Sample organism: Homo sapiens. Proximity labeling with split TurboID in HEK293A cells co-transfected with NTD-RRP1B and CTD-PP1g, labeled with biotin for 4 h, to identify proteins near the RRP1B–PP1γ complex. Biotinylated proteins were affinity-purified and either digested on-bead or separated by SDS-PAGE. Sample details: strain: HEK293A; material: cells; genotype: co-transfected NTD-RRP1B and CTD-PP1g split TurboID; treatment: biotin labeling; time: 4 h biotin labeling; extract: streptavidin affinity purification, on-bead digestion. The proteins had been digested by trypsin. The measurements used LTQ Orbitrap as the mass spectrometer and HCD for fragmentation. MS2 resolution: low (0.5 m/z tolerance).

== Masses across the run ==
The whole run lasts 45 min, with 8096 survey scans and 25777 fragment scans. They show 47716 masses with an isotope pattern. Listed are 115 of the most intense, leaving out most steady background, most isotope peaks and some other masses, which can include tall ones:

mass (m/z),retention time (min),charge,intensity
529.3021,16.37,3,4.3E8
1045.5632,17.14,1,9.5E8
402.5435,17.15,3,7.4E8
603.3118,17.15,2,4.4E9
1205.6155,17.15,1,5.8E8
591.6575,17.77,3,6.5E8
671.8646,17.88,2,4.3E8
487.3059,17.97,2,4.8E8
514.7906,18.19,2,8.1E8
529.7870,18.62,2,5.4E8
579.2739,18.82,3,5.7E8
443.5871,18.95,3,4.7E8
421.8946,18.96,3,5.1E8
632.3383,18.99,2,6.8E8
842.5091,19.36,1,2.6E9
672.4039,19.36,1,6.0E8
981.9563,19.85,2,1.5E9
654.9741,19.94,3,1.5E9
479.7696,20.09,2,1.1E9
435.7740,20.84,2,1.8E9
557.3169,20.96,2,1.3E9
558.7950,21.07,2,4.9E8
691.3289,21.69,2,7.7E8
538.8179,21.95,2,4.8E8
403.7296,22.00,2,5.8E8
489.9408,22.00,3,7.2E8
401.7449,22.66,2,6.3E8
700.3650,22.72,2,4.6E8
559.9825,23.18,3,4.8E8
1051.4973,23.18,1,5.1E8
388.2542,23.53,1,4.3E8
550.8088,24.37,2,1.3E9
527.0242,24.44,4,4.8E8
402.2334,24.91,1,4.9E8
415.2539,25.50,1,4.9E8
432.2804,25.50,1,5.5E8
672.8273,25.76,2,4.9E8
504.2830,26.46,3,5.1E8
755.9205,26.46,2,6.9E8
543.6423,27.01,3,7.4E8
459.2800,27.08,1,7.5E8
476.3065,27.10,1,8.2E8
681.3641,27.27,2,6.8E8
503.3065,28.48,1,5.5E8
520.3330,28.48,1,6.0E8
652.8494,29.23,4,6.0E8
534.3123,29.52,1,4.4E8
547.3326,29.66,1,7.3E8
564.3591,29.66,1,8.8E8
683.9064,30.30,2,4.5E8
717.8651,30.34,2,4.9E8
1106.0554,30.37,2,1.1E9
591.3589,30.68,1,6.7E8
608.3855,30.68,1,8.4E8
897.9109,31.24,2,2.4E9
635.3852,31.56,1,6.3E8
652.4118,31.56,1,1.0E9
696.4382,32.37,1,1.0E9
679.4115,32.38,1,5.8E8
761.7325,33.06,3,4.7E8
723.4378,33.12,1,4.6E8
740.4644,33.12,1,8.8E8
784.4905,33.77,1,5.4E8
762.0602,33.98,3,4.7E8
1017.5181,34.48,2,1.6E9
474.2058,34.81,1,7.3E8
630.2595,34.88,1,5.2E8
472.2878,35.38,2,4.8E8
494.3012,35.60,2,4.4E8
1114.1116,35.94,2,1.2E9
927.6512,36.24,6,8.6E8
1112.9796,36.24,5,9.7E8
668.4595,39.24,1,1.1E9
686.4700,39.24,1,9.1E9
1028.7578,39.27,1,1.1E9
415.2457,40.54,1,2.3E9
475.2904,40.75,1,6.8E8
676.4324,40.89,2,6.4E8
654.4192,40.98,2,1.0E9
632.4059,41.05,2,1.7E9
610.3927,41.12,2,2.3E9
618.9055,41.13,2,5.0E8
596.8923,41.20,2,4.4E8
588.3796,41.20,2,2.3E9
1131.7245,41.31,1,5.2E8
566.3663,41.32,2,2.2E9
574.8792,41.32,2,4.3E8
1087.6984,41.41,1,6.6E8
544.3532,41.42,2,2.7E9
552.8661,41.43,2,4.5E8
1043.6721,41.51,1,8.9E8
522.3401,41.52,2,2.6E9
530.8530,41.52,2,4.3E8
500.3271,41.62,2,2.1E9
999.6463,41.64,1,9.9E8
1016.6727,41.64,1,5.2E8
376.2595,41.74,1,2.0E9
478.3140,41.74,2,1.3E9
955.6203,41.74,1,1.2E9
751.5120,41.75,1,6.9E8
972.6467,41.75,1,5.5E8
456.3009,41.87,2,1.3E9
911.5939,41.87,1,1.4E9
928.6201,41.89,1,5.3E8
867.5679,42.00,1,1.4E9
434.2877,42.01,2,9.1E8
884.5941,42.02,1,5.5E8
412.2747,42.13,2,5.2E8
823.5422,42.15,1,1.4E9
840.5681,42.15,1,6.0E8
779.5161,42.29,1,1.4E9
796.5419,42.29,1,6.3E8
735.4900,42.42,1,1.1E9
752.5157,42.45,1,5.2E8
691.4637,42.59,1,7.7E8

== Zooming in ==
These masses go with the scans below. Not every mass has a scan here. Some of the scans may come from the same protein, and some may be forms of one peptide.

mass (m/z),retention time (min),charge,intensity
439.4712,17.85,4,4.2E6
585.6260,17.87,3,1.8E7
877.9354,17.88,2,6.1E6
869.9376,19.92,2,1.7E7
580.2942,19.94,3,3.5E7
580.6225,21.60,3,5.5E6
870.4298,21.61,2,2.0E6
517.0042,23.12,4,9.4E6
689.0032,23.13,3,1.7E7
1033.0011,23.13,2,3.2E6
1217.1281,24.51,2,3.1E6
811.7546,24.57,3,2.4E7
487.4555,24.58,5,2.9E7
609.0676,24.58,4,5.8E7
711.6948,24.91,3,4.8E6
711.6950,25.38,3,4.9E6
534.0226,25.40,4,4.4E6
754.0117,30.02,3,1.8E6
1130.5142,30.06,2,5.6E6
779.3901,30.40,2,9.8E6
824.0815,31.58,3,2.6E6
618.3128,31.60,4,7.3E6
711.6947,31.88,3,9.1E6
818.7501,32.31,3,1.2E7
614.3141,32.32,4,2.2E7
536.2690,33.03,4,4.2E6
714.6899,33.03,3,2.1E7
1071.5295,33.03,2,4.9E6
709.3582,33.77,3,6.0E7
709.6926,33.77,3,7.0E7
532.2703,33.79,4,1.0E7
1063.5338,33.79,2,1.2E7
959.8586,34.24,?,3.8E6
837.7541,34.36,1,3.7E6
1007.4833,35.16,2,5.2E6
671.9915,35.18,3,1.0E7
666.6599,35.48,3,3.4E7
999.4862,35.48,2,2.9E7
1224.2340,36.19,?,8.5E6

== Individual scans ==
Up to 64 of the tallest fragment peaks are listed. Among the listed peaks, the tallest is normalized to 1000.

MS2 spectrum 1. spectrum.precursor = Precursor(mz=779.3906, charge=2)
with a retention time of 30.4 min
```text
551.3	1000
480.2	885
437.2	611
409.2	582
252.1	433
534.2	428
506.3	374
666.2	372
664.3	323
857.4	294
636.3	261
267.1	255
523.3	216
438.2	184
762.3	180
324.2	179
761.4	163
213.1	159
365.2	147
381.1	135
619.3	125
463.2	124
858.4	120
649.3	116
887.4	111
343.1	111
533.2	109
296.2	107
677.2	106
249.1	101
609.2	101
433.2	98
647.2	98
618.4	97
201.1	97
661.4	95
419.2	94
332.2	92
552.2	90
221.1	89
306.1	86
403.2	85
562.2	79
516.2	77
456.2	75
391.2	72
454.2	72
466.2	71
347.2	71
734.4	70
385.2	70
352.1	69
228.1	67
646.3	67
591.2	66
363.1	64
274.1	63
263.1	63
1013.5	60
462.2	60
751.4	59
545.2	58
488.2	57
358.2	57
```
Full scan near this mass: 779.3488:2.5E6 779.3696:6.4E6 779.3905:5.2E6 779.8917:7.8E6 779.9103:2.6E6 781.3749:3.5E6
Matched peaks:
m/z 201.1: b2
m/z 213.1: y2
m/z 332.2: b3
m/z 358.2: y3-H2O
m/z 385.2: b4-H2O
m/z 403.2: b4
m/z 433.2: y4
m/z 456.2: b5-H2O
m/z 545.2: b6
m/z 562.2: y5
m/z 661.4: y6
m/z 857.4: y8
m/z 858.4: y8 iso1
m/z 1013.5: y10
Ranked matches: {"SIMAAAGVPVVEGYHG": "very likely"}

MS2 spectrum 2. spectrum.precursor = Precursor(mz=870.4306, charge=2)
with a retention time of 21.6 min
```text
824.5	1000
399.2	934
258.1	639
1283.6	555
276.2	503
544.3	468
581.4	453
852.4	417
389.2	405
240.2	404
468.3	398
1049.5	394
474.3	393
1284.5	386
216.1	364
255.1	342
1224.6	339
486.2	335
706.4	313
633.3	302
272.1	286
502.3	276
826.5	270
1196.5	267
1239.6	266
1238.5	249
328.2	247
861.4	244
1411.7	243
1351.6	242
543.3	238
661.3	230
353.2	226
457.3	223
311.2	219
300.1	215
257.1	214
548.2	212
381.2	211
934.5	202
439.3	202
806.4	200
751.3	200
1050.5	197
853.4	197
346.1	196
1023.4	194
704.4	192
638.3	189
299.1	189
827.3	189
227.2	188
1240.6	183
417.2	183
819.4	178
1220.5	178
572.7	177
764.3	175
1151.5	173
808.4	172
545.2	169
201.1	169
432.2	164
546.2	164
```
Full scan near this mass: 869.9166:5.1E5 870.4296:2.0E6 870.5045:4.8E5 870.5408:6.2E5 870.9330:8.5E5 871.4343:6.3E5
Matched peaks:
m/z 201.1: b2
m/z 258.1: y2-H2O
m/z 276.2: y2
m/z 311.2: b3-H2O
m/z 389.2: y3
m/z 439.3: b4-H2O
m/z 457.3: b4
m/z 502.3: y4
m/z 544.3: b5
m/z 545.2: b5 iso1
m/z 633.3: y5
m/z 704.4: y6
m/z 706.4: y12^2+
m/z 806.4: b7
m/z 819.4: y7
m/z 861.4: precursor-H2O^2+
m/z 934.5: y8
m/z 1049.5: y9
m/z 1050.5: y9 iso1
m/z 1196.5: y10
m/z 1220.5: b11-H2O
m/z 1238.5: b11
m/z 1283.6: y11
m/z 1284.5: y11 iso1
m/z 1351.6: b12
m/z 1411.7: y12
Ranked matches: {"EAKKSFN[+0.9840]DDAMLIEK": "near certain"}

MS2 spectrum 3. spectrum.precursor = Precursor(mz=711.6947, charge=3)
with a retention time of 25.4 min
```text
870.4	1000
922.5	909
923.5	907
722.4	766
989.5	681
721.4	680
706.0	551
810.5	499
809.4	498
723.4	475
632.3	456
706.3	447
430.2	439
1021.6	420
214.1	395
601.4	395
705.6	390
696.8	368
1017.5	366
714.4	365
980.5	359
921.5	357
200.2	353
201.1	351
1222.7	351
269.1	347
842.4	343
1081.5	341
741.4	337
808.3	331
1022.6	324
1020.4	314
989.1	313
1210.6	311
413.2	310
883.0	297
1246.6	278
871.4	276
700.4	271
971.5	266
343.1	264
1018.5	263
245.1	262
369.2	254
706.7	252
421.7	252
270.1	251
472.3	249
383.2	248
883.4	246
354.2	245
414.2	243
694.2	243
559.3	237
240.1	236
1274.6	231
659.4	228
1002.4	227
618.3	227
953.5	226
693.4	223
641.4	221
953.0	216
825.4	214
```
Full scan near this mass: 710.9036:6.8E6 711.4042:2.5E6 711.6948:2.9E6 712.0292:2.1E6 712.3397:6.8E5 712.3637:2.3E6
Matched peaks:
m/z 245.1: y4^2+
m/z 369.2: b3
m/z 472.3: y4-NH3
m/z 618.3: y5
m/z 632.3: y10^2+
m/z 696.8: y11^2+
m/z 706.0: precursor-H2O^3+
m/z 741.4: b6
m/z 825.4: y13^2+
m/z 870.4: b7
m/z 871.4: b7 iso1
m/z 883.0: y14^2+
m/z 1017.5: b8
m/z 1018.5: b8 iso1
m/z 1246.6: y10-NH3 or a10
m/z 1274.6: b10
Ranked matches: {"IVRS[+27.9949]EQEFQEQLESARR": "very likely"}

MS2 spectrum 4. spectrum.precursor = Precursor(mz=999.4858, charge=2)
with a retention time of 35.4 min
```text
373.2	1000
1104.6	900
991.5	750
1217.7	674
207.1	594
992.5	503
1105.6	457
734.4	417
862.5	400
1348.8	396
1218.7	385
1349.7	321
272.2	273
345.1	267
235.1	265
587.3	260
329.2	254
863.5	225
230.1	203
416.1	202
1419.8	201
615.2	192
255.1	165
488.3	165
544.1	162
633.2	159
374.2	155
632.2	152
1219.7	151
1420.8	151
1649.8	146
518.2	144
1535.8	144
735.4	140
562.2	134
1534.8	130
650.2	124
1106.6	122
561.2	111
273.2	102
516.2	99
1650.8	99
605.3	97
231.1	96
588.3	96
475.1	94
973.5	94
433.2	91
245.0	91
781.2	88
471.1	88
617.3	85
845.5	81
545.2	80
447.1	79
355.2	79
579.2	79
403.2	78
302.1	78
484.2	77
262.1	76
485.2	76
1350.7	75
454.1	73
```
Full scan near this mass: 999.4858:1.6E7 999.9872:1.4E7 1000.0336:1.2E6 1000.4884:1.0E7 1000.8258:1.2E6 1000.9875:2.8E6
Matched peaks:
m/z 207.1: a2
m/z 235.1: b2
m/z 255.1: y2-NH3
m/z 272.2: y2
m/z 355.2: y3-H2O
m/z 373.2: y3
m/z 374.2: y3 iso1
m/z 447.1: b4-NH3
m/z 471.1: y4-NH3
m/z 488.3: y4
m/z 561.2: b5-H2O
m/z 562.2: b5-NH3
m/z 579.2: b5
m/z 587.3: y5
m/z 588.3: y5 iso1
m/z 632.2: b6-H2O
m/z 633.2: b6-NH3
m/z 650.2: b6
m/z 734.4: y6
m/z 735.4: y6 iso1
m/z 781.2: b7
m/z 845.5: y7-NH3
m/z 862.5: y7
m/z 863.5: y7 iso1
m/z 973.5: y8-H2O
m/z 991.5: y8
m/z 992.5: y8 iso1
m/z 1104.6: y9
m/z 1105.6: y9 iso1
m/z 1217.7: y10
m/z 1218.7: y10 iso1
m/z 1348.8: y11
m/z 1349.7: y11 iso1
m/z 1419.8: y12
m/z 1420.8: y12 iso1
m/z 1534.8: y13
m/z 1535.8: y13 iso1
m/z 1649.8: y14
m/z 1650.8: y14 iso1
Ranked matches: {"SFNDDAMLIEKFVDTPR": "near certain"}

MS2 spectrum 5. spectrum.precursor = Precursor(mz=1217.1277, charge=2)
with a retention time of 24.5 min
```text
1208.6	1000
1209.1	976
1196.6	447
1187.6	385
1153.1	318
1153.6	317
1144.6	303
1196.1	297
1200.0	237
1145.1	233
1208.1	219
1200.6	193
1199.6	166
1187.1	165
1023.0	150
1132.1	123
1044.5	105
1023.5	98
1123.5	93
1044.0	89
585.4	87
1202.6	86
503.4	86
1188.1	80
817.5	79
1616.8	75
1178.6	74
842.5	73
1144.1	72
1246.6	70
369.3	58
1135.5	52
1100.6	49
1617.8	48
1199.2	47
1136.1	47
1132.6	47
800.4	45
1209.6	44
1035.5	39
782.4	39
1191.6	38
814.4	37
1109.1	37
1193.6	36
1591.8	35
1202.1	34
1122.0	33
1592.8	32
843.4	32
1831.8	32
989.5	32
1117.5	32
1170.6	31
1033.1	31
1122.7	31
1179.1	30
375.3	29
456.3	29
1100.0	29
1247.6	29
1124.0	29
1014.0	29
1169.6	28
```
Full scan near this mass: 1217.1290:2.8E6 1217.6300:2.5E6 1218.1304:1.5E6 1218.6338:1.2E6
Matched peaks:
m/z 369.3: b3
m/z 456.3: b4
m/z 503.4: y4
m/z 585.4: b5
m/z 800.4: y7-NH3
m/z 814.4: a7
m/z 817.5: y7
m/z 842.5: b7
m/z 843.4: b7 iso1
m/z 989.5: b8
m/z 1033.1: y17^2+
m/z 1044.5: b17^2+
m/z 1100.6: b9-NH3
m/z 1117.5: b9
m/z 1144.1: b19^2+
m/z 1169.6: y10-H2O
m/z 1170.6: y10-NH3
m/z 1187.6: y10
m/z 1208.6: precursor-H2O^2+
m/z 1209.1: precursor-NH3^2+
m/z 1246.6: b10
m/z 1247.6: b10 iso1
m/z 1591.8: y13
m/z 1592.8: y13 iso1
m/z 1616.8: b13
m/z 1617.8: b13 iso1
Ranked matches: {"IVRSEQEFQEQLESARREAK": "near certain"}

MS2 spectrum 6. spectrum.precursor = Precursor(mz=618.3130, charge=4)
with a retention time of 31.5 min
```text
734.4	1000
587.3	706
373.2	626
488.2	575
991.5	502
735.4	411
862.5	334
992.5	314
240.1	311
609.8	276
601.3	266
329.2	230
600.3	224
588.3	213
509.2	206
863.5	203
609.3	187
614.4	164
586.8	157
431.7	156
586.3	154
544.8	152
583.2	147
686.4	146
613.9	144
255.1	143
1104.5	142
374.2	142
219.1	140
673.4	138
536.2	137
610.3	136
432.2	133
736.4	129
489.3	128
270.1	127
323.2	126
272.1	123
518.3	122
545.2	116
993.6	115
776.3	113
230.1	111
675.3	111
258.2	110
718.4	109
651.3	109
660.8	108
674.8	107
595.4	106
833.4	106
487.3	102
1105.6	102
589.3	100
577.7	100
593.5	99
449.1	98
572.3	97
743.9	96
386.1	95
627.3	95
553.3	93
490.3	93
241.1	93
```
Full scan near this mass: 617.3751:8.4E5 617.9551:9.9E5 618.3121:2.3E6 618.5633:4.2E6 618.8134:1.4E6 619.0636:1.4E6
Against scan 4, this peptide measures about 472.27 Da heavier. Recurring here: scan 4's y2, y3, y4, y5, y6, y7, y8 and y9.
Matched peaks:
m/z 255.1: y2-NH3
m/z 272.1: y2
m/z 329.2: b3
m/z 373.2: y3
m/z 374.2: y3 iso1
m/z 431.7: y7^2+
m/z 488.2: y4
m/z 489.3: y4 iso1
m/z 544.8: b10-H2O^2+
m/z 587.3: y5
m/z 588.3: y5 iso1
m/z 609.8: y10^2+
m/z 613.9: precursor-H2O^4+
m/z 627.3: b11^2+
m/z 673.4: b6-H2O
m/z 718.4: y12^2+
m/z 734.4: y6
m/z 735.4: y6 iso1
m/z 833.4: y14^2+
m/z 862.5: y7
m/z 863.5: y7 iso1
m/z 991.5: y8
m/z 992.5: y8 iso1
m/z 1104.5: y9
m/z 1105.6: y9 iso1
Ranked matches: {"EAKKSFNDDAM[+15.9949]LIEKFVDTPR": "near certain"}

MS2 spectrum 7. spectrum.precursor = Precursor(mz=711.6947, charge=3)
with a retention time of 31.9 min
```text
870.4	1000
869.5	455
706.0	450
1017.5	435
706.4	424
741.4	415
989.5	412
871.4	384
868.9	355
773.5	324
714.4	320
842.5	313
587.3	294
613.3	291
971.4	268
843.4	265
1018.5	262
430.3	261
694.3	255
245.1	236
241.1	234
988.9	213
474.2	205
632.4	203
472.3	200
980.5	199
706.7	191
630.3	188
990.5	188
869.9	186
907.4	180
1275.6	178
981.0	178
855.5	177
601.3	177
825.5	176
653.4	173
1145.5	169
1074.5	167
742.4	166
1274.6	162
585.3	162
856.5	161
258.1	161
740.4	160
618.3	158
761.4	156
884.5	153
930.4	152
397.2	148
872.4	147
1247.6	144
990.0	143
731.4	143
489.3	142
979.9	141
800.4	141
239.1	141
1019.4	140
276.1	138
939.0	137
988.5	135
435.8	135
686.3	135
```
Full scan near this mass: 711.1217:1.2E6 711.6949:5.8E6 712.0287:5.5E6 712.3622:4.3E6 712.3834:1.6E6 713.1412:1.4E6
Same precursor as scan 3, but 7 min later. A modification may sit on another residue here, which would move the fragments between the two sites. The peaks in common include that scan's b6, b7, b8, b10, y4^2+, y5, y10^2+ and y13^2+.
Matched peaks:
m/z 241.1: b2
m/z 245.1: y4^2+
m/z 397.2: b3
m/z 430.3: y7^2+
m/z 435.8: b7^2+
m/z 472.3: y4-NH3
m/z 489.3: y4
m/z 585.3: a5
m/z 601.3: y5-NH3
m/z 613.3: b5
m/z 618.3: y5
m/z 632.4: y10^2+
m/z 706.0: precursor-H2O^3+
m/z 714.4: y6-NH3
m/z 731.4: y6
m/z 741.4: b6
m/z 742.4: b6 iso1
m/z 825.5: y13^2+
m/z 842.5: y7-NH3 or a7
m/z 868.9: y14^2+
m/z 870.4: b7
m/z 871.4: b7 iso1
m/z 979.9: b16^2+
m/z 988.5: y8
m/z 1017.5: b8
m/z 1018.5: b8 iso1
m/z 1145.5: b9
m/z 1274.6: b10
Ranked matches: {"[+27.9949]-IVRSEQEFQEQLESARR": "very likely"}

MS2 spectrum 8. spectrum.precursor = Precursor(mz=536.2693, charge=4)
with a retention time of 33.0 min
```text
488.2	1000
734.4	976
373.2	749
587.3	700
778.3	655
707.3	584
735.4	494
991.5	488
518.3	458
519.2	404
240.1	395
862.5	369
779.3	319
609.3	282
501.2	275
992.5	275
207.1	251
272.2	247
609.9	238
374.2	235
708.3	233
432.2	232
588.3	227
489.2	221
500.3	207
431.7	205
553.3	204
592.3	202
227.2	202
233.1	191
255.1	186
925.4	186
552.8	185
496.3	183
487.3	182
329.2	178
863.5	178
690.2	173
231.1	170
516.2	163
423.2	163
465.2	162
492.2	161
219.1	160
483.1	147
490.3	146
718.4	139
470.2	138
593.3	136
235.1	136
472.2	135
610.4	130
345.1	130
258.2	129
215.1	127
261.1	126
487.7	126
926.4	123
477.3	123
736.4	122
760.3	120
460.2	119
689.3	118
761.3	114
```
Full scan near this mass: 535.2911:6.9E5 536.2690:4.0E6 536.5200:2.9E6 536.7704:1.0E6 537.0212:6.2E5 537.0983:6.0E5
Against scan 6, the neutral mass is about 328.17 Da lighter. Recurring here: scan 6's y4, y5, y6, y7, y7^2+, y8, y10^2+ and y12^2+.
Matched peaks:
m/z 255.1: y2-NH3
m/z 272.2: y2
m/z 373.2: y3
m/z 374.2: y3 iso1
m/z 431.7: y7^2+
m/z 460.2: b4-NH3
m/z 470.2: y4-H2O or b12^3+
m/z 477.3: b4
m/z 488.2: y4
m/z 489.2: y4 iso1
m/z 496.3: y8^2+
m/z 553.3: y9^2+
m/z 587.3: y5
m/z 588.3: y5 iso1
m/z 592.3: b5
m/z 609.3: y10^2+
m/z 689.3: b6-H2O
m/z 707.3: b6
m/z 708.3: b6 iso1
m/z 718.4: y12^2+
m/z 734.4: y6
m/z 735.4: y6 iso1
m/z 760.3: b7-H2O
m/z 778.3: b7 or b13^2+
m/z 862.5: y7
m/z 863.5: y7 iso1
m/z 925.4: b8
m/z 926.4: b8 iso1
m/z 991.5: y8
m/z 992.5: y8 iso1
Ranked matches: {"KSFNDDAM[+15.9949]LIEKFVDTPR": "near certain"}

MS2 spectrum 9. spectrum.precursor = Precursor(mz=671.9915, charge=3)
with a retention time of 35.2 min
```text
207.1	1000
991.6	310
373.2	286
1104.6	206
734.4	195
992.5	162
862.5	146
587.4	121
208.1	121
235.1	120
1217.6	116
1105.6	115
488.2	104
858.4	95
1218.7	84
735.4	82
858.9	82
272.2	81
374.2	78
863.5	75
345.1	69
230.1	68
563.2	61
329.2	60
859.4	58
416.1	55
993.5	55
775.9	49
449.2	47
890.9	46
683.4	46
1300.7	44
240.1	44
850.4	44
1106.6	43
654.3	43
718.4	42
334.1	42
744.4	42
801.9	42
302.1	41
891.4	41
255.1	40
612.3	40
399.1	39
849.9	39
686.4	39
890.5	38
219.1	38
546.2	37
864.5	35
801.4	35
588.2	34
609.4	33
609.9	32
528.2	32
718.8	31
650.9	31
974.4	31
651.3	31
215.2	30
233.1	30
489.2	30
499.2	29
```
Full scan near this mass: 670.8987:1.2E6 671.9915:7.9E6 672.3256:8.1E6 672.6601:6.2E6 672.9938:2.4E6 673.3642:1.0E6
Compared with scan 4, the neutral mass is about 16.00 Da heavier. Shared peaks include scan 4's y3, y4, y5, y6, y7, y8, y9 and y10.
Matched peaks:
m/z 207.1: a2
m/z 235.1: b2
m/z 255.1: y2-NH3
m/z 272.2: y2
m/z 373.2: y3
m/z 374.2: y3 iso1
m/z 488.2: y4
m/z 489.2: y4 iso1
m/z 587.4: y5
m/z 588.2: y5 iso1
m/z 609.4: y10^2+
m/z 718.4: y12^2+
m/z 734.4: y6
m/z 735.4: y6 iso1
m/z 775.9: y13^2+
m/z 862.5: y7
m/z 863.5: y7 iso1
m/z 890.5: y15^2+
m/z 991.6: y8
m/z 992.5: y8 iso1
m/z 1104.6: y9
m/z 1105.6: y9 iso1
m/z 1217.6: y10
m/z 1218.7: y10 iso1
Ranked matches: {"SFNDDAM[+15.9949]LIEKFVDTPR": "near certain"}

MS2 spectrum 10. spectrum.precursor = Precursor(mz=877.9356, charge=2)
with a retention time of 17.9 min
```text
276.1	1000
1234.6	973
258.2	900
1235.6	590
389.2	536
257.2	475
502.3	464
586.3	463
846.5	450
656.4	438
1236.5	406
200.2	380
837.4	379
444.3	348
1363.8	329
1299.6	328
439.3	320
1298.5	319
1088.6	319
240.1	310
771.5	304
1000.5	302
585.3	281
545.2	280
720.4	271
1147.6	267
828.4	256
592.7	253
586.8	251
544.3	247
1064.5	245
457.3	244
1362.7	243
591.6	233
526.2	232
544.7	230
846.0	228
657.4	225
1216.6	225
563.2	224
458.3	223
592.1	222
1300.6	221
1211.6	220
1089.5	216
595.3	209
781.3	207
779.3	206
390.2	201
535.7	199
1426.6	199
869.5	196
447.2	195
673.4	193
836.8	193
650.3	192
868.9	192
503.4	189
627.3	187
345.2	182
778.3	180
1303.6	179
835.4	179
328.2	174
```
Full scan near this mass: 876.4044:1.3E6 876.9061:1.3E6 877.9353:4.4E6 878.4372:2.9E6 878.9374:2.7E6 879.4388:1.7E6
Against scan 6, the neutral mass is about 715.37 Da lighter. The peaks in common include that scan's b11^2+. Moved by the same mass: scan 6's y8 to 276.1 (y2 here), y9 to 389.2 (y3 here).
Matched peaks:
m/z 258.2: y2-H2O
m/z 276.1: y2
m/z 389.2: y3
m/z 390.2: y3 iso1
m/z 439.3: b4-H2O
m/z 457.3: b4
m/z 502.3: y4
m/z 503.4: y4 iso1
m/z 526.2: b5-H2O
m/z 544.3: b5
m/z 627.3: b11^2+
m/z 650.3: y11^2+
m/z 673.4: b6-H2O
m/z 720.4: y6
m/z 778.3: y13^2+
m/z 835.4: y7
m/z 868.9: precursor-H2O^2+
m/z 1064.5: y9
m/z 1211.6: y10
m/z 1298.5: y11
m/z 1299.6: y11 iso1
m/z 1426.6: y12
Ranked matches: {"EAKKSFNDDAM[+15.9949]LIEK": "near certain"}

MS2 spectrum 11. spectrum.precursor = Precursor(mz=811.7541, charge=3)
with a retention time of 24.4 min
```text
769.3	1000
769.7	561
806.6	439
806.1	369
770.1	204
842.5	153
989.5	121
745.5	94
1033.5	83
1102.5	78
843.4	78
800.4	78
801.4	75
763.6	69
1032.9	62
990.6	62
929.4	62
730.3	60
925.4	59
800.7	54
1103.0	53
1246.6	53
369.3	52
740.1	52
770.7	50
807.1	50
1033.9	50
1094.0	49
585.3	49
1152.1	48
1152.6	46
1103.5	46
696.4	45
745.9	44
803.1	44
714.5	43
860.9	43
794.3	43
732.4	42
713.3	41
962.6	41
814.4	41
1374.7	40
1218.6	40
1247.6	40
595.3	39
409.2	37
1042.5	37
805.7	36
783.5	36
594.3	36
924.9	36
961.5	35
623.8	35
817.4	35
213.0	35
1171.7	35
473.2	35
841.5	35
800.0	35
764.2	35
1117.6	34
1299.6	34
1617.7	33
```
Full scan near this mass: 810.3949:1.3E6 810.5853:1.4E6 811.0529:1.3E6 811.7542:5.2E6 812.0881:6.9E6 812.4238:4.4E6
Same neutral mass as scan 5, in a different charge state and at about the same time. Recurring here: that scan's b3, b7, b9, b10, y7 and y17^2+.
Matched peaks:
m/z 213.0: b2
m/z 369.3: b3
m/z 594.3: y10^2+
m/z 623.8: b10^2+
m/z 713.3: b6
m/z 806.1: precursor-H2O^3+
m/z 817.4: y7
m/z 842.5: b7
m/z 860.9: y14^2+
m/z 924.9: y15^2+
m/z 929.4: y8-NH3
m/z 961.5: a8
m/z 989.5: b8 or y16^2+
m/z 1033.5: y17^2+
m/z 1117.6: b9
m/z 1246.6: b10
m/z 1247.6: b10 iso1
m/z 1374.7: b11
Ranked matches: {"IVRSEQEFQEQLESARREAK": "near certain"}

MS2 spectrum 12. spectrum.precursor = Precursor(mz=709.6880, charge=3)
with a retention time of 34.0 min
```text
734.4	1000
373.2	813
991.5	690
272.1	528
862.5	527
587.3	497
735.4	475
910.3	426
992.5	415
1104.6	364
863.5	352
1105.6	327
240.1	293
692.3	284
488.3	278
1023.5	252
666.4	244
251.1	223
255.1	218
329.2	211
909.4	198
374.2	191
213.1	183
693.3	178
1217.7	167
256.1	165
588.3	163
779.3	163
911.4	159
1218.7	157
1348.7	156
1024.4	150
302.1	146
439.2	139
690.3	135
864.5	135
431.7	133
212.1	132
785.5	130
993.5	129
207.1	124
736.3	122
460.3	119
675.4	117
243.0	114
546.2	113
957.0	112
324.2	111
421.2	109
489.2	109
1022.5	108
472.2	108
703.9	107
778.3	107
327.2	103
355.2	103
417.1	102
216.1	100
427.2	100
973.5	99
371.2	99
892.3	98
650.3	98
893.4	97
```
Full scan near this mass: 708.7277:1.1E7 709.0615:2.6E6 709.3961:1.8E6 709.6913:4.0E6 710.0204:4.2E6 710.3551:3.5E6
Compared with scan 8, the neutral mass is about 15.01 Da lighter. Recurring here: that scan's y2, y3, y4, y5, y6, y7, y7^2+ and y8. Shifted by that mass: scan 8's b8 to 910.3.
Matched peaks:
m/z 216.1: b2
m/z 272.1: y2
m/z 373.2: y3
m/z 374.2: y3 iso1
m/z 431.7: y7^2+
m/z 460.3: b4-H2O
m/z 488.3: y4
m/z 489.2: y4 iso1
m/z 587.3: y5
m/z 588.3: y5 iso1
m/z 675.4: y11^2+
m/z 690.3: b6-H2O
m/z 703.9: precursor-H2O^3+
m/z 734.4: y6
m/z 735.4: y6 iso1
m/z 779.3: b7
m/z 862.5: y7
m/z 863.5: y7 iso1
m/z 892.3: b8-H2O
m/z 910.3: b8
m/z 911.4: b8 iso1
m/z 973.5: y8-H2O
m/z 991.5: y8
m/z 992.5: y8 iso1
m/z 1023.5: b9
m/z 1024.4: b9 iso1
m/z 1104.6: y9
m/z 1217.7: y10
m/z 1218.7: y10 iso1
m/z 1348.7: y11
Ranked matches: {"KSFN[+0.9840]DDAMLIEKFVDTPR": "likely"}

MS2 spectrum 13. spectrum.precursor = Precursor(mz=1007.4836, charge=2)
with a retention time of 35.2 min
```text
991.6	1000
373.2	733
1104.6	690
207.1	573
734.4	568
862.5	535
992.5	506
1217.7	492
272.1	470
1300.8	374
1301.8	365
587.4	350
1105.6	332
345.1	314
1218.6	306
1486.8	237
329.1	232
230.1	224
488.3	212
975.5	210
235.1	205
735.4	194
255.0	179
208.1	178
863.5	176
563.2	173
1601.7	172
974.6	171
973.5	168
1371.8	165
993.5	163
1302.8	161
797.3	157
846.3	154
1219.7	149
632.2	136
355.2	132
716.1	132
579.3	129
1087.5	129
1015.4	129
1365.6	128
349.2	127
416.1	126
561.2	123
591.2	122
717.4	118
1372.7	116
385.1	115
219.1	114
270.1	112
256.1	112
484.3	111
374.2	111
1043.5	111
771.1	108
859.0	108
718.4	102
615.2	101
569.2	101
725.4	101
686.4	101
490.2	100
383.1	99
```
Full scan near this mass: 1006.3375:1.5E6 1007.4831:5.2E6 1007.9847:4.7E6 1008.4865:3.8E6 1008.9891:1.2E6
The same neutral mass as scan 9, at another charge and at about the same time. Shared peaks include scan 9's y3, y4, y5, y6, y7, y8, y9 and y10.
Matched peaks:
m/z 207.1: a2
m/z 235.1: b2
m/z 272.1: y2
m/z 349.2: b3
m/z 355.2: y3-H2O
m/z 373.2: y3
m/z 374.2: y3 iso1
m/z 488.3: y4
m/z 561.2: b5-H2O
m/z 579.3: b5
m/z 587.4: y5
m/z 632.2: b6-H2O
m/z 734.4: y6
m/z 735.4: y6 iso1
m/z 797.3: b7
m/z 862.5: y7
m/z 863.5: y7 iso1
m/z 991.6: y8
m/z 992.5: y8 iso1
m/z 1104.6: y9
m/z 1105.6: y9 iso1
m/z 1217.7: y10
m/z 1218.6: y10 iso1
Ranked matches: {"SFNDDAM[+15.9949]LIEKFVDTPR": "near certain"}

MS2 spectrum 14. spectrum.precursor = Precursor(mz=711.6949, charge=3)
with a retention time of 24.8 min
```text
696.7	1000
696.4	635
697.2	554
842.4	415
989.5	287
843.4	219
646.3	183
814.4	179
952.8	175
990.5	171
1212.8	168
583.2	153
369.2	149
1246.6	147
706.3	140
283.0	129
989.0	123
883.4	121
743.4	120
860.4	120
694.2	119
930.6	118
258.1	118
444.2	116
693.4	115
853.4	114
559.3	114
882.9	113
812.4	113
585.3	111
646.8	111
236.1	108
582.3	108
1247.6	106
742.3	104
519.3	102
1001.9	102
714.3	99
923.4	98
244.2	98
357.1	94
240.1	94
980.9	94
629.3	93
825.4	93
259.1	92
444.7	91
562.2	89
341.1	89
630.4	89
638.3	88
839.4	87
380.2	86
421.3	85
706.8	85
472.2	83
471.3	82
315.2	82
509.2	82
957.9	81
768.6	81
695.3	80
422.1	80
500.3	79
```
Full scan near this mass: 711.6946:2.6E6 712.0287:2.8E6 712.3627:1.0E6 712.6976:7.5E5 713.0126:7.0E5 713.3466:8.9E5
Against scan 11, the neutral mass is about 300.18 Da lighter. The peaks in common include scan 11's b3, b7 and b10. Shifted by that mass, divided by the ion's charge: scan 11's y17^2+ to 883.4 (y14^2+ here).
Matched peaks:
m/z 341.1: a3
m/z 369.2: b3
m/z 380.2: y6^2+
m/z 509.2: y8^2+
m/z 559.3: b9^2+
m/z 585.3: b5
m/z 629.3: y5-NH3
m/z 646.3: y5
m/z 646.8: y10^2+
m/z 696.4: b6-NH3
m/z 742.3: y6-NH3
m/z 814.4: a7
m/z 825.4: b7-NH3
m/z 839.4: y13^2+
m/z 842.4: b7
m/z 843.4: b7 iso1
m/z 883.4: y14^2+
m/z 989.5: b8
m/z 990.5: b8 iso1
m/z 1246.6: b10
m/z 1247.6: b10 iso1
Ranked matches: {"IVRSEQEFQEQLES[+27.9949]ARR": "likely"}

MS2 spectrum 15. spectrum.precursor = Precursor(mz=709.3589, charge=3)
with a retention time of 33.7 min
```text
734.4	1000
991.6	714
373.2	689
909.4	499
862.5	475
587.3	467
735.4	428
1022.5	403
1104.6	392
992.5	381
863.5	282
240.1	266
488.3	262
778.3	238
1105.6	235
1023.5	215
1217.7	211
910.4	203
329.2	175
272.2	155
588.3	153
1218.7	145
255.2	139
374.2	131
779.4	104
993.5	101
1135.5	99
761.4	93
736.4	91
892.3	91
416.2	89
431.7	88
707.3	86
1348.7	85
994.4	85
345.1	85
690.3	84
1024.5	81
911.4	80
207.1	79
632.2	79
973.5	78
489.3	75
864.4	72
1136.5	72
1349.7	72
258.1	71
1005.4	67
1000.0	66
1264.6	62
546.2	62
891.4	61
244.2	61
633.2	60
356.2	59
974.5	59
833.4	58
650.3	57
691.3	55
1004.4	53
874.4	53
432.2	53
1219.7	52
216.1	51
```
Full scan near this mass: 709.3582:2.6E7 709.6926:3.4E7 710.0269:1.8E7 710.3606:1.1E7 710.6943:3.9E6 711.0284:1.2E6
Compared with scan 8, the neutral mass is about 15.99 Da lighter. Recurring here: that scan's y2, y3, y4, y5, y6, y7, y7^2+ and y8. Moved by the same mass: scan 8's b8 to 909.4.
Matched peaks:
m/z 216.1: b2
m/z 255.2: y2-NH3
m/z 272.2: y2
m/z 356.2: y3-NH3
m/z 373.2: y3
m/z 374.2: y3 iso1
m/z 431.7: y7^2+
m/z 488.3: y4
m/z 489.3: y4 iso1
m/z 587.3: y5
m/z 588.3: y5 iso1
m/z 690.3: b6-NH3
m/z 707.3: b6
m/z 734.4: y6
m/z 735.4: y6 iso1
m/z 761.4: b13-H2O^2+ or b7-NH3
m/z 778.3: b7
m/z 779.4: b7 iso1
m/z 862.5: y7
m/z 863.5: y7 iso1
m/z 891.4: b8-H2O
m/z 892.3: b8-NH3
m/z 909.4: b8
m/z 910.4: b8 iso1
m/z 973.5: y8-H2O
m/z 991.6: y8
m/z 992.5: y8 iso1
m/z 1004.4: b9-H2O
m/z 1005.4: b9-NH3
m/z 1022.5: b9
m/z 1023.5: b9 iso1
m/z 1104.6: y9
m/z 1105.6: y9 iso1
m/z 1135.5: b10
m/z 1136.5: b10 iso1
m/z 1217.7: y10
m/z 1218.7: y10 iso1
m/z 1264.6: b11
m/z 1348.7: y11
m/z 1349.7: y11 iso1
Ranked matches: {"KSFNDDAMLIEKFVDTPR": "near certain"}

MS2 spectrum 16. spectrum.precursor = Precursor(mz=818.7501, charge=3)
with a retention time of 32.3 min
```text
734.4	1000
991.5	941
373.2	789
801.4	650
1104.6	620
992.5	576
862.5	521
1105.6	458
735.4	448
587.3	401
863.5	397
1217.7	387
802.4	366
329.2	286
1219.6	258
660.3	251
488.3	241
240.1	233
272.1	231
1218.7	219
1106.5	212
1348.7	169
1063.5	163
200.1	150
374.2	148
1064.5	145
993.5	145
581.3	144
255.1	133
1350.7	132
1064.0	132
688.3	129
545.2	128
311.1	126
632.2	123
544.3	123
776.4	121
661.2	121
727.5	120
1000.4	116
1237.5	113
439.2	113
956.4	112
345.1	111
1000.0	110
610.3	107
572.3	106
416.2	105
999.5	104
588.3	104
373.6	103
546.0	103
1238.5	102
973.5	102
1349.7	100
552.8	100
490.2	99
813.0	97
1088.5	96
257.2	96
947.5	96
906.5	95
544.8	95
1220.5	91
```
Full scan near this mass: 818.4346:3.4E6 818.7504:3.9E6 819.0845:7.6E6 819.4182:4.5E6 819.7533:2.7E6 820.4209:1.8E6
Relative to scan 6, this peptide measures about 15.99 Da lighter. Shared peaks include scan 6's y2, y3, y4, y5, y6, y7, y8 and y9.
Matched peaks:
m/z 255.1: y2-NH3
m/z 272.1: y2
m/z 311.1: b3-H2O
m/z 329.2: b3
m/z 373.2: y3
m/z 439.2: b4-H2O
m/z 488.3: y4
m/z 544.3: b5
m/z 544.8: b10-H2O^2+ or y14-H2O^3+
m/z 552.8: y9^2+
m/z 587.3: y5
m/z 588.3: y5 iso1
m/z 610.3: b11-H2O^2+
m/z 734.4: y6
m/z 735.4: y6 iso1
m/z 813.0: precursor-H2O^3+
m/z 862.5: y7
m/z 956.4: y16^2+
m/z 973.5: y8-H2O
m/z 991.5: y8
m/z 992.5: y8 iso1
m/z 999.5: y17^2+
m/z 1063.5: y18^2+
m/z 1088.5: b10-H2O
m/z 1104.6: y9
m/z 1105.6: y9 iso1
m/z 1217.7: y10
m/z 1218.7: y10 iso1
m/z 1237.5: b11
m/z 1238.5: b11 iso1
m/z 1348.7: y11
m/z 1349.7: y11 iso1
m/z 1350.7: b12
Ranked matches: {"EAKKSFNDDAMLIEKFVDTPR": "near certain"}

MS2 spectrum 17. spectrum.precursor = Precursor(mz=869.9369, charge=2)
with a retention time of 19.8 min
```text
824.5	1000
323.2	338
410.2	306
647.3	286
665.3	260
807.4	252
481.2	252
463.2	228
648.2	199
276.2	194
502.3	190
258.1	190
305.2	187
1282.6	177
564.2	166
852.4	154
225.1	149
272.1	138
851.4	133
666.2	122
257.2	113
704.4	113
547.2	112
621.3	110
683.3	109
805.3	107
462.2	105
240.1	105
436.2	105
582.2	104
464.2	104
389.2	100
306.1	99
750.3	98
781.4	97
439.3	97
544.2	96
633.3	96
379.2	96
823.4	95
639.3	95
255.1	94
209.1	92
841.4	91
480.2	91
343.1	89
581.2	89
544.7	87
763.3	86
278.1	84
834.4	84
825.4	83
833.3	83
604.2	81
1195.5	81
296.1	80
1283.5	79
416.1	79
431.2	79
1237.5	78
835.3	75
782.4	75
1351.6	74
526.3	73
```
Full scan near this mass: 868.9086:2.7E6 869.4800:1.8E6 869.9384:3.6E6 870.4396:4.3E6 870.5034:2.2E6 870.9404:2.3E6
Against scan 2, the neutral mass is about 0.99 Da lighter. Recurring here: that scan's b5, y2, y3, y4, y5 and y6.
Matched peaks:
m/z 258.1: y2-H2O
m/z 276.2: y2
m/z 389.2: y3
m/z 410.2: y7^2+
m/z 439.3: b4-H2O
m/z 502.3: y4
m/z 526.3: b5-H2O
m/z 544.2: b5
m/z 633.3: y5
m/z 704.4: y6
m/z 1195.5: y10
m/z 1237.5: b11
m/z 1282.6: y11
m/z 1283.5: y11 iso1
Ranked matches: {"EAKKSFNDDAMLIEK": "near certain"}

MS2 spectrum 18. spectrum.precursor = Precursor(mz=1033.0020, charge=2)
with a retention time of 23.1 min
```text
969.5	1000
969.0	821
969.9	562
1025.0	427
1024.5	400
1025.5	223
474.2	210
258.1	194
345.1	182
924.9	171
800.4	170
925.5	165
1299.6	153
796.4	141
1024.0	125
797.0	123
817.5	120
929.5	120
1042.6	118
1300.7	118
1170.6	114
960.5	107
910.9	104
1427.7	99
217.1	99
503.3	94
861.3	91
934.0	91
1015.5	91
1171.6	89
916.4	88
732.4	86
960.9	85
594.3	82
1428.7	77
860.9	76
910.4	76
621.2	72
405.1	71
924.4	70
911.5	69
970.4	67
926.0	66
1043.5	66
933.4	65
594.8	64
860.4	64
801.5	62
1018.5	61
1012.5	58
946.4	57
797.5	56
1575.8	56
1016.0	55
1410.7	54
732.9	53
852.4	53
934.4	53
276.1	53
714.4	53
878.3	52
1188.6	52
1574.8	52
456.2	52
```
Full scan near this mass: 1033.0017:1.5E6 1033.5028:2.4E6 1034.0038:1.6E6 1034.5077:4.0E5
Relative to scan 11, the neutral mass is about 368.25 Da lighter. Recurring here: scan 11's y7, y10^2+ and y14^2+. Moved by the same mass: scan 11's b6 to 345.1 (b3 here), b7 to 474.2 (b4 here), b10 to 878.3 (b7 here).
Matched peaks:
m/z 217.1: b2
m/z 345.1: b3
m/z 456.2: b4-H2O
m/z 474.2: b4
m/z 503.3: y4
m/z 594.3: y10^2+
m/z 621.2: b5
m/z 732.4: b6-NH3
m/z 796.4: y13^2+
m/z 800.4: y7-NH3
m/z 801.5: y7-NH3 iso1
m/z 817.5: y7
m/z 860.4: b7-H2O
m/z 860.9: y14^2+
m/z 861.3: b7-NH3
m/z 878.3: b7
m/z 924.9: y15^2+ or b15^2+
m/z 929.5: y8-NH3
m/z 946.4: y8
m/z 1024.5: precursor-H2O^2+
m/z 1042.6: y9-NH3
m/z 1043.5: y9-NH3 iso1
m/z 1170.6: y10-NH3
m/z 1171.6: y10-NH3 iso1
m/z 1299.6: y11-NH3
m/z 1300.7: y11-NH3 iso1
m/z 1427.7: y12-NH3
m/z 1428.7: y12-NH3 iso1
m/z 1574.8: y13-NH3
m/z 1575.8: y13-NH3 iso1
Ranked matches: {"SEQEFQEQLESARREAK": "near certain"}

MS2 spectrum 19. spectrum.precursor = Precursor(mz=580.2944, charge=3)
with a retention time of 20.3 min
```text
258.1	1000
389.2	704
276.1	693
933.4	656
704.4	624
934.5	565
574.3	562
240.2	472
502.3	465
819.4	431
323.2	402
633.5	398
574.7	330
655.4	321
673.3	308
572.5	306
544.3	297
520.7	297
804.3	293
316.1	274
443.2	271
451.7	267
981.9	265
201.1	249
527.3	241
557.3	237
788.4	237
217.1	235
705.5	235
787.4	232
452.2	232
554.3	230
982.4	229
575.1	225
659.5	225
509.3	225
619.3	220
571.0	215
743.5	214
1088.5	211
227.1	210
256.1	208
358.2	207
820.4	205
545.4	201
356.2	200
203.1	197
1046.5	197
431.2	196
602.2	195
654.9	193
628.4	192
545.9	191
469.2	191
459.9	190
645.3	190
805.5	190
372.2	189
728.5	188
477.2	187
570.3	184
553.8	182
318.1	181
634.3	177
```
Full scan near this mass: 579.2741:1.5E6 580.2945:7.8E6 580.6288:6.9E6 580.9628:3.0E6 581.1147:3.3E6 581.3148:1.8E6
Same neutral mass as scan 17, at another charge and at about the same time. The peaks in common include that scan's b5, y2, y3, y4, y5 and y6.
Matched peaks:
m/z 201.1: b2
m/z 276.1: y2
m/z 389.2: y3
m/z 451.7: b8-H2O^2+
m/z 502.3: y4
m/z 509.3: b9-H2O^2+
m/z 527.3: b5-NH3
m/z 544.3: b5
m/z 553.8: b10^2+
m/z 574.3: precursor-H2O^3+
m/z 619.3: b11^2+
m/z 633.5: y5
m/z 634.3: y5 iso1
m/z 704.4: y6
m/z 705.5: y6 iso1
m/z 787.4: b7-H2O
m/z 819.4: y7
m/z 820.4: y7 iso1
m/z 1088.5: b10-H2O
Ranked matches: {"EAKKSFNDDAMLIEK": "near certain"}

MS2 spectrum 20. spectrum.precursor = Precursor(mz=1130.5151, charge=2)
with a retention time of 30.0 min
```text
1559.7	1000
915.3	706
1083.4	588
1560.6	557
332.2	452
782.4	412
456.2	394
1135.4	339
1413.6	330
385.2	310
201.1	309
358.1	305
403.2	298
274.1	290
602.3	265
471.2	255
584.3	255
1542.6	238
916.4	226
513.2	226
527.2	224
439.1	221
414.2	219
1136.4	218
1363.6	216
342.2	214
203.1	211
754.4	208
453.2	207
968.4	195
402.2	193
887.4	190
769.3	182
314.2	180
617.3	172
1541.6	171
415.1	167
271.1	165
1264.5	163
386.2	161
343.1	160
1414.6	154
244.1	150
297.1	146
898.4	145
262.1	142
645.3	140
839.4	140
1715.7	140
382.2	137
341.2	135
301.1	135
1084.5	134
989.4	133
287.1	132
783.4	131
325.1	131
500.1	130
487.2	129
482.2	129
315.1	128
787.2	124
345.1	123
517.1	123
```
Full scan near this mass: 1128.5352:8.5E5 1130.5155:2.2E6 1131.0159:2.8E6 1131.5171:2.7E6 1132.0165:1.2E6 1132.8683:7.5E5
Relative to scan 1, this peptide measures about 702.25 Da heavier. Shared peaks include that scan's b2, b3 and b4. Moved by the same mass: that scan's y2 to 915.3 (y8 here), y4 to 1135.4 (y10 here), y5 to 1264.5 (y11 here), y6 to 1363.6 (y12 here), y8 to 1559.7 (y14 here).
Matched peaks:
m/z 201.1: b2
m/z 244.1: y2-H2O
m/z 262.1: y2
m/z 314.2: b3-H2O
m/z 332.2: b3
m/z 385.2: b4-H2O
m/z 403.2: b4
m/z 456.2: b5-H2O
m/z 527.2: b6-H2O
m/z 584.3: b7-H2O
m/z 602.3: b7
m/z 915.3: y8
m/z 916.4: y8 iso1
m/z 1135.4: y10
m/z 1136.4: y10 iso1
m/z 1264.5: y11
m/z 1363.6: y12
m/z 1541.6: y14-H2O
m/z 1542.6: y14-NH3
m/z 1559.7: y14
m/z 1560.6: y14 iso1
m/z 1715.7: y16
Ranked matches: {"SIMAAAGVPVVEGYHGEDQSDQ": "near certain"}

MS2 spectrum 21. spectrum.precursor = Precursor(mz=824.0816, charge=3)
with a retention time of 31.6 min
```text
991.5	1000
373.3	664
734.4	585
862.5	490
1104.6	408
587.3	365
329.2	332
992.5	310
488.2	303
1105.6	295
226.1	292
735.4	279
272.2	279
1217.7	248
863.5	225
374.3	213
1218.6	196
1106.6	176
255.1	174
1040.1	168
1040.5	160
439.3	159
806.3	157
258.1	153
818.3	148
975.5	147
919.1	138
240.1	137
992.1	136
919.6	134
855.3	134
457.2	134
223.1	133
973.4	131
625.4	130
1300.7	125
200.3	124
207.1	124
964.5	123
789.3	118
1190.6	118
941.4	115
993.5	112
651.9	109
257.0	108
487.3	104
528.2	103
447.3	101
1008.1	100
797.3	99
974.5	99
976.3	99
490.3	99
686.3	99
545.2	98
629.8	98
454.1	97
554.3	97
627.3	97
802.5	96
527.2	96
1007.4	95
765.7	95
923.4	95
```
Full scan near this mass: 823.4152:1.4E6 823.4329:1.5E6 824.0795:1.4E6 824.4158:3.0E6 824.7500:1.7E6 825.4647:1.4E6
The same neutral mass as scan 6, in a different charge state and at about the same time. The peaks in common include scan 6's y2, y3, y4, y5, y6, y7, y8 and y9.
Matched peaks:
m/z 272.2: y2
m/z 329.2: b3
m/z 373.3: y3
m/z 374.3: y3 iso1
m/z 439.3: b4-H2O
m/z 457.2: b4
m/z 488.2: y4
m/z 554.3: b10^2+
m/z 587.3: y5
m/z 627.3: b11^2+
m/z 734.4: y6
m/z 735.4: y6 iso1
m/z 818.3: precursor-H2O^3+
m/z 862.5: y7
m/z 863.5: y7 iso1
m/z 991.5: y8
m/z 992.1: b17^2+
m/z 1007.4: y17^2+ or a9
m/z 1040.5: b18-H2O^2+
m/z 1104.6: y9
m/z 1105.6: y9 iso1
m/z 1217.7: y10
m/z 1218.6: y10 iso1
Ranked matches: {"EAKKSFNDDAM[+15.9949]LIEKFVDTPR": "near certain"}

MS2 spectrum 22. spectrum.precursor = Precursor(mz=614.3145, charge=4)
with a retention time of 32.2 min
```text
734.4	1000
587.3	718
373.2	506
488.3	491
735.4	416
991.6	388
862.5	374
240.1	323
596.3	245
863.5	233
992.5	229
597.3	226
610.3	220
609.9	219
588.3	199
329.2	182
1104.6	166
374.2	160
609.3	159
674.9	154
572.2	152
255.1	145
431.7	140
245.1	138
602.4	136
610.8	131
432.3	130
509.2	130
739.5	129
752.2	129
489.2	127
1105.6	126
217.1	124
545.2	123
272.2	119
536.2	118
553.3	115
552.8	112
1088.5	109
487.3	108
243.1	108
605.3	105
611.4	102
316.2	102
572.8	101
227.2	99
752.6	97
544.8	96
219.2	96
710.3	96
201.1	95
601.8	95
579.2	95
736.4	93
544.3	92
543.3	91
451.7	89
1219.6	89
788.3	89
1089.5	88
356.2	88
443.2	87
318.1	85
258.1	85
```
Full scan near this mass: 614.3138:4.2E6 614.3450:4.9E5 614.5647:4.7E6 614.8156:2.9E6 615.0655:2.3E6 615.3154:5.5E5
The same neutral mass as scan 16, in a different charge state and at about the same time. Recurring here: scan 16's y3, y4, y5, y6, y7, y8, y9 and y9^2+.
Matched peaks:
m/z 201.1: b2
m/z 255.1: y2-NH3
m/z 272.2: y2
m/z 329.2: b3
m/z 356.2: y3-NH3
m/z 373.2: y3
m/z 374.2: y3 iso1
m/z 431.7: y7^2+
m/z 488.3: y4
m/z 489.2: y4 iso1
m/z 544.3: b5
m/z 552.8: y9^2+
m/z 587.3: y5
m/z 588.3: y5 iso1
m/z 609.3: y10^2+
m/z 674.9: y11^2+
m/z 710.3: y12^2+
m/z 734.4: y6
m/z 735.4: y6 iso1
m/z 862.5: y7
m/z 863.5: y7 iso1
m/z 991.6: y8
m/z 992.5: y8 iso1
m/z 1088.5: b10-H2O
m/z 1089.5: b10-H2O iso1
m/z 1104.6: y9
m/z 1105.6: y9 iso1
m/z 1219.6: b11-H2O
Ranked matches: {"EAKKSFNDDAMLIEKFVDTPR": "near certain"}

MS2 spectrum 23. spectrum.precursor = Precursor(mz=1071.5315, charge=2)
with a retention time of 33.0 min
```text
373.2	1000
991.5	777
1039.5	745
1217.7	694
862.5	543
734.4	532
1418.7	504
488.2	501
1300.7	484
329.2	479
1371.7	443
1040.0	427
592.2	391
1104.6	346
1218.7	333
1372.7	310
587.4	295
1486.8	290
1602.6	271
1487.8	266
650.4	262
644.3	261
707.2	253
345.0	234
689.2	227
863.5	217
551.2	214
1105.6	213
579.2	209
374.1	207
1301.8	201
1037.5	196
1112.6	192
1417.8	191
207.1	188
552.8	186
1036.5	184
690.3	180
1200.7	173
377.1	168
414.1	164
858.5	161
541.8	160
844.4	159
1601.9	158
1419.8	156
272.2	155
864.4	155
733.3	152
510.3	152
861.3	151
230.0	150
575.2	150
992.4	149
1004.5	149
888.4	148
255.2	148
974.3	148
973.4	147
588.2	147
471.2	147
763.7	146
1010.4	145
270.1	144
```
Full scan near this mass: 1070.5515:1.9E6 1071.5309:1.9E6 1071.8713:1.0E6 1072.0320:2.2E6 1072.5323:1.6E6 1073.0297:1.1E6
The same neutral mass as scan 8, in a different charge state and at about the same time. Recurring here: that scan's y2, y3, y4, y5, y6, y7, y8 and y9^2+.
Matched peaks:
m/z 255.2: y2-NH3
m/z 272.2: y2
m/z 373.2: y3
m/z 374.1: y3 iso1
m/z 471.2: y4-NH3
m/z 488.2: y4
m/z 552.8: y9^2+
m/z 575.2: b5-NH3
m/z 587.4: y5
m/z 588.2: y5 iso1
m/z 592.2: b5
m/z 689.2: b6-H2O
m/z 707.2: b6
m/z 734.4: y6
m/z 844.4: y7-H2O
m/z 862.5: y7
m/z 863.5: y7 iso1
m/z 973.4: y8-H2O
m/z 991.5: y8
m/z 992.4: y8 iso1
m/z 1010.4: a9
m/z 1104.6: y9
m/z 1105.6: y9 iso1
m/z 1200.7: y10-NH3
m/z 1217.7: y10
m/z 1218.7: y10 iso1
m/z 1417.8: y12-H2O
m/z 1418.7: y12-NH3
m/z 1419.8: y12-NH3 iso1
Ranked matches: {"KSFNDDAM[+15.9949]LIEKFVDTPR": "near certain"}

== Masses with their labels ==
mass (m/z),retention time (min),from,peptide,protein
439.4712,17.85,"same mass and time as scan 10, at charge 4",EAKKSFNDDAM[+15.9949]LIEK,MCCC1
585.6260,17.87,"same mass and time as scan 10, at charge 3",EAKKSFNDDAM[+15.9949]LIEK,MCCC1
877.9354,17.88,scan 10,EAKKSFNDDAM[+15.9949]LIEK,MCCC1
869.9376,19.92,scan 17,EAKKSFNDDAMLIEK,MCCC1
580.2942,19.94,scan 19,EAKKSFNDDAMLIEK,MCCC1
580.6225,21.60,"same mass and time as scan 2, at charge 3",EAKKSFN[+0.9840]DDAMLIEK,MCCC1
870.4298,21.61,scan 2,EAKKSFN[+0.9840]DDAMLIEK,MCCC1
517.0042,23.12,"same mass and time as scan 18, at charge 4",SEQEFQEQLESARREAK,MCCC1
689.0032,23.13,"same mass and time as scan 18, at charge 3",SEQEFQEQLESARREAK,MCCC1
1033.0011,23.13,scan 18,SEQEFQEQLESARREAK,MCCC1
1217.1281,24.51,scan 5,IVRSEQEFQEQLESARREAK,MCCC1
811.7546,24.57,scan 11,IVRSEQEFQEQLESARREAK,MCCC1
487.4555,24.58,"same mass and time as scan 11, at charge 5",IVRSEQEFQEQLESARREAK,MCCC1
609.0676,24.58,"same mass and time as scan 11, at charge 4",IVRSEQEFQEQLESARREAK,MCCC1
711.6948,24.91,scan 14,IVRSEQEFQEQLES[+27.9949]ARR (uncertain),"MCCC1, if the peptide is right"
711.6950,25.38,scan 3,IVRS[+27.9949]EQEFQEQLESARR,MCCC1
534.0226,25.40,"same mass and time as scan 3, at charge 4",IVRS[+27.9949]EQEFQEQLESARR,MCCC1
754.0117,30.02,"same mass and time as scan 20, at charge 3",SIMAAAGVPVVEGYHGEDQSDQ,MCCC1
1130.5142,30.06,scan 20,SIMAAAGVPVVEGYHGEDQSDQ,MCCC1
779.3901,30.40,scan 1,SIMAAAGVPVVEGYHG,MCCC1
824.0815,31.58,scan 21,EAKKSFNDDAM[+15.9949]LIEKFVDTPR,MCCC1
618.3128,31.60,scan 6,EAKKSFNDDAM[+15.9949]LIEKFVDTPR,MCCC1
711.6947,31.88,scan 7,[+27.9949]-IVRSEQEFQEQLESARR,MCCC1
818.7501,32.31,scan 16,EAKKSFNDDAMLIEKFVDTPR,MCCC1
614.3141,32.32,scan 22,EAKKSFNDDAMLIEKFVDTPR,MCCC1
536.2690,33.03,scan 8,KSFNDDAM[+15.9949]LIEKFVDTPR,MCCC1
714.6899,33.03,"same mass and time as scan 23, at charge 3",KSFNDDAM[+15.9949]LIEKFVDTPR,MCCC1
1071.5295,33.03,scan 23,KSFNDDAM[+15.9949]LIEKFVDTPR,MCCC1
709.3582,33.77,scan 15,KSFNDDAMLIEKFVDTPR,MCCC1
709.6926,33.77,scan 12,KSFN[+0.9840]DDAMLIEKFVDTPR (uncertain),"MCCC1, if the peptide is right"
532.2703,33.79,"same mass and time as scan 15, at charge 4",KSFNDDAMLIEKFVDTPR,MCCC1
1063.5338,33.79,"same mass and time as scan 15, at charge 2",KSFNDDAMLIEKFVDTPR,MCCC1
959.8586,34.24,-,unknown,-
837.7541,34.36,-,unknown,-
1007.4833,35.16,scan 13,SFNDDAM[+15.9949]LIEKFVDTPR,MCCC1
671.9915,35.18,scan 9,SFNDDAM[+15.9949]LIEKFVDTPR,MCCC1
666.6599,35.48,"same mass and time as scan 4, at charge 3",SFNDDAMLIEKFVDTPR,MCCC1
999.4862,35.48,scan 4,SFNDDAMLIEKFVDTPR,MCCC1
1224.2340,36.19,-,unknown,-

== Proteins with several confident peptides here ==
- Scans 1, 2, 3, 4, 5, 6, 7, 8, 9, 10, 11, 13, 15, 16, 17, 18, 19, 20, 21, 22 and 23: 9 peptides of Methylcrotonoyl-CoA carboxylase subunit alpha, mitochondrial (MCCC1, Q96RQ3). These scans cover residues 168-189 and 217-254 of its 725 residues. Scans 12 and 14 may belong here too.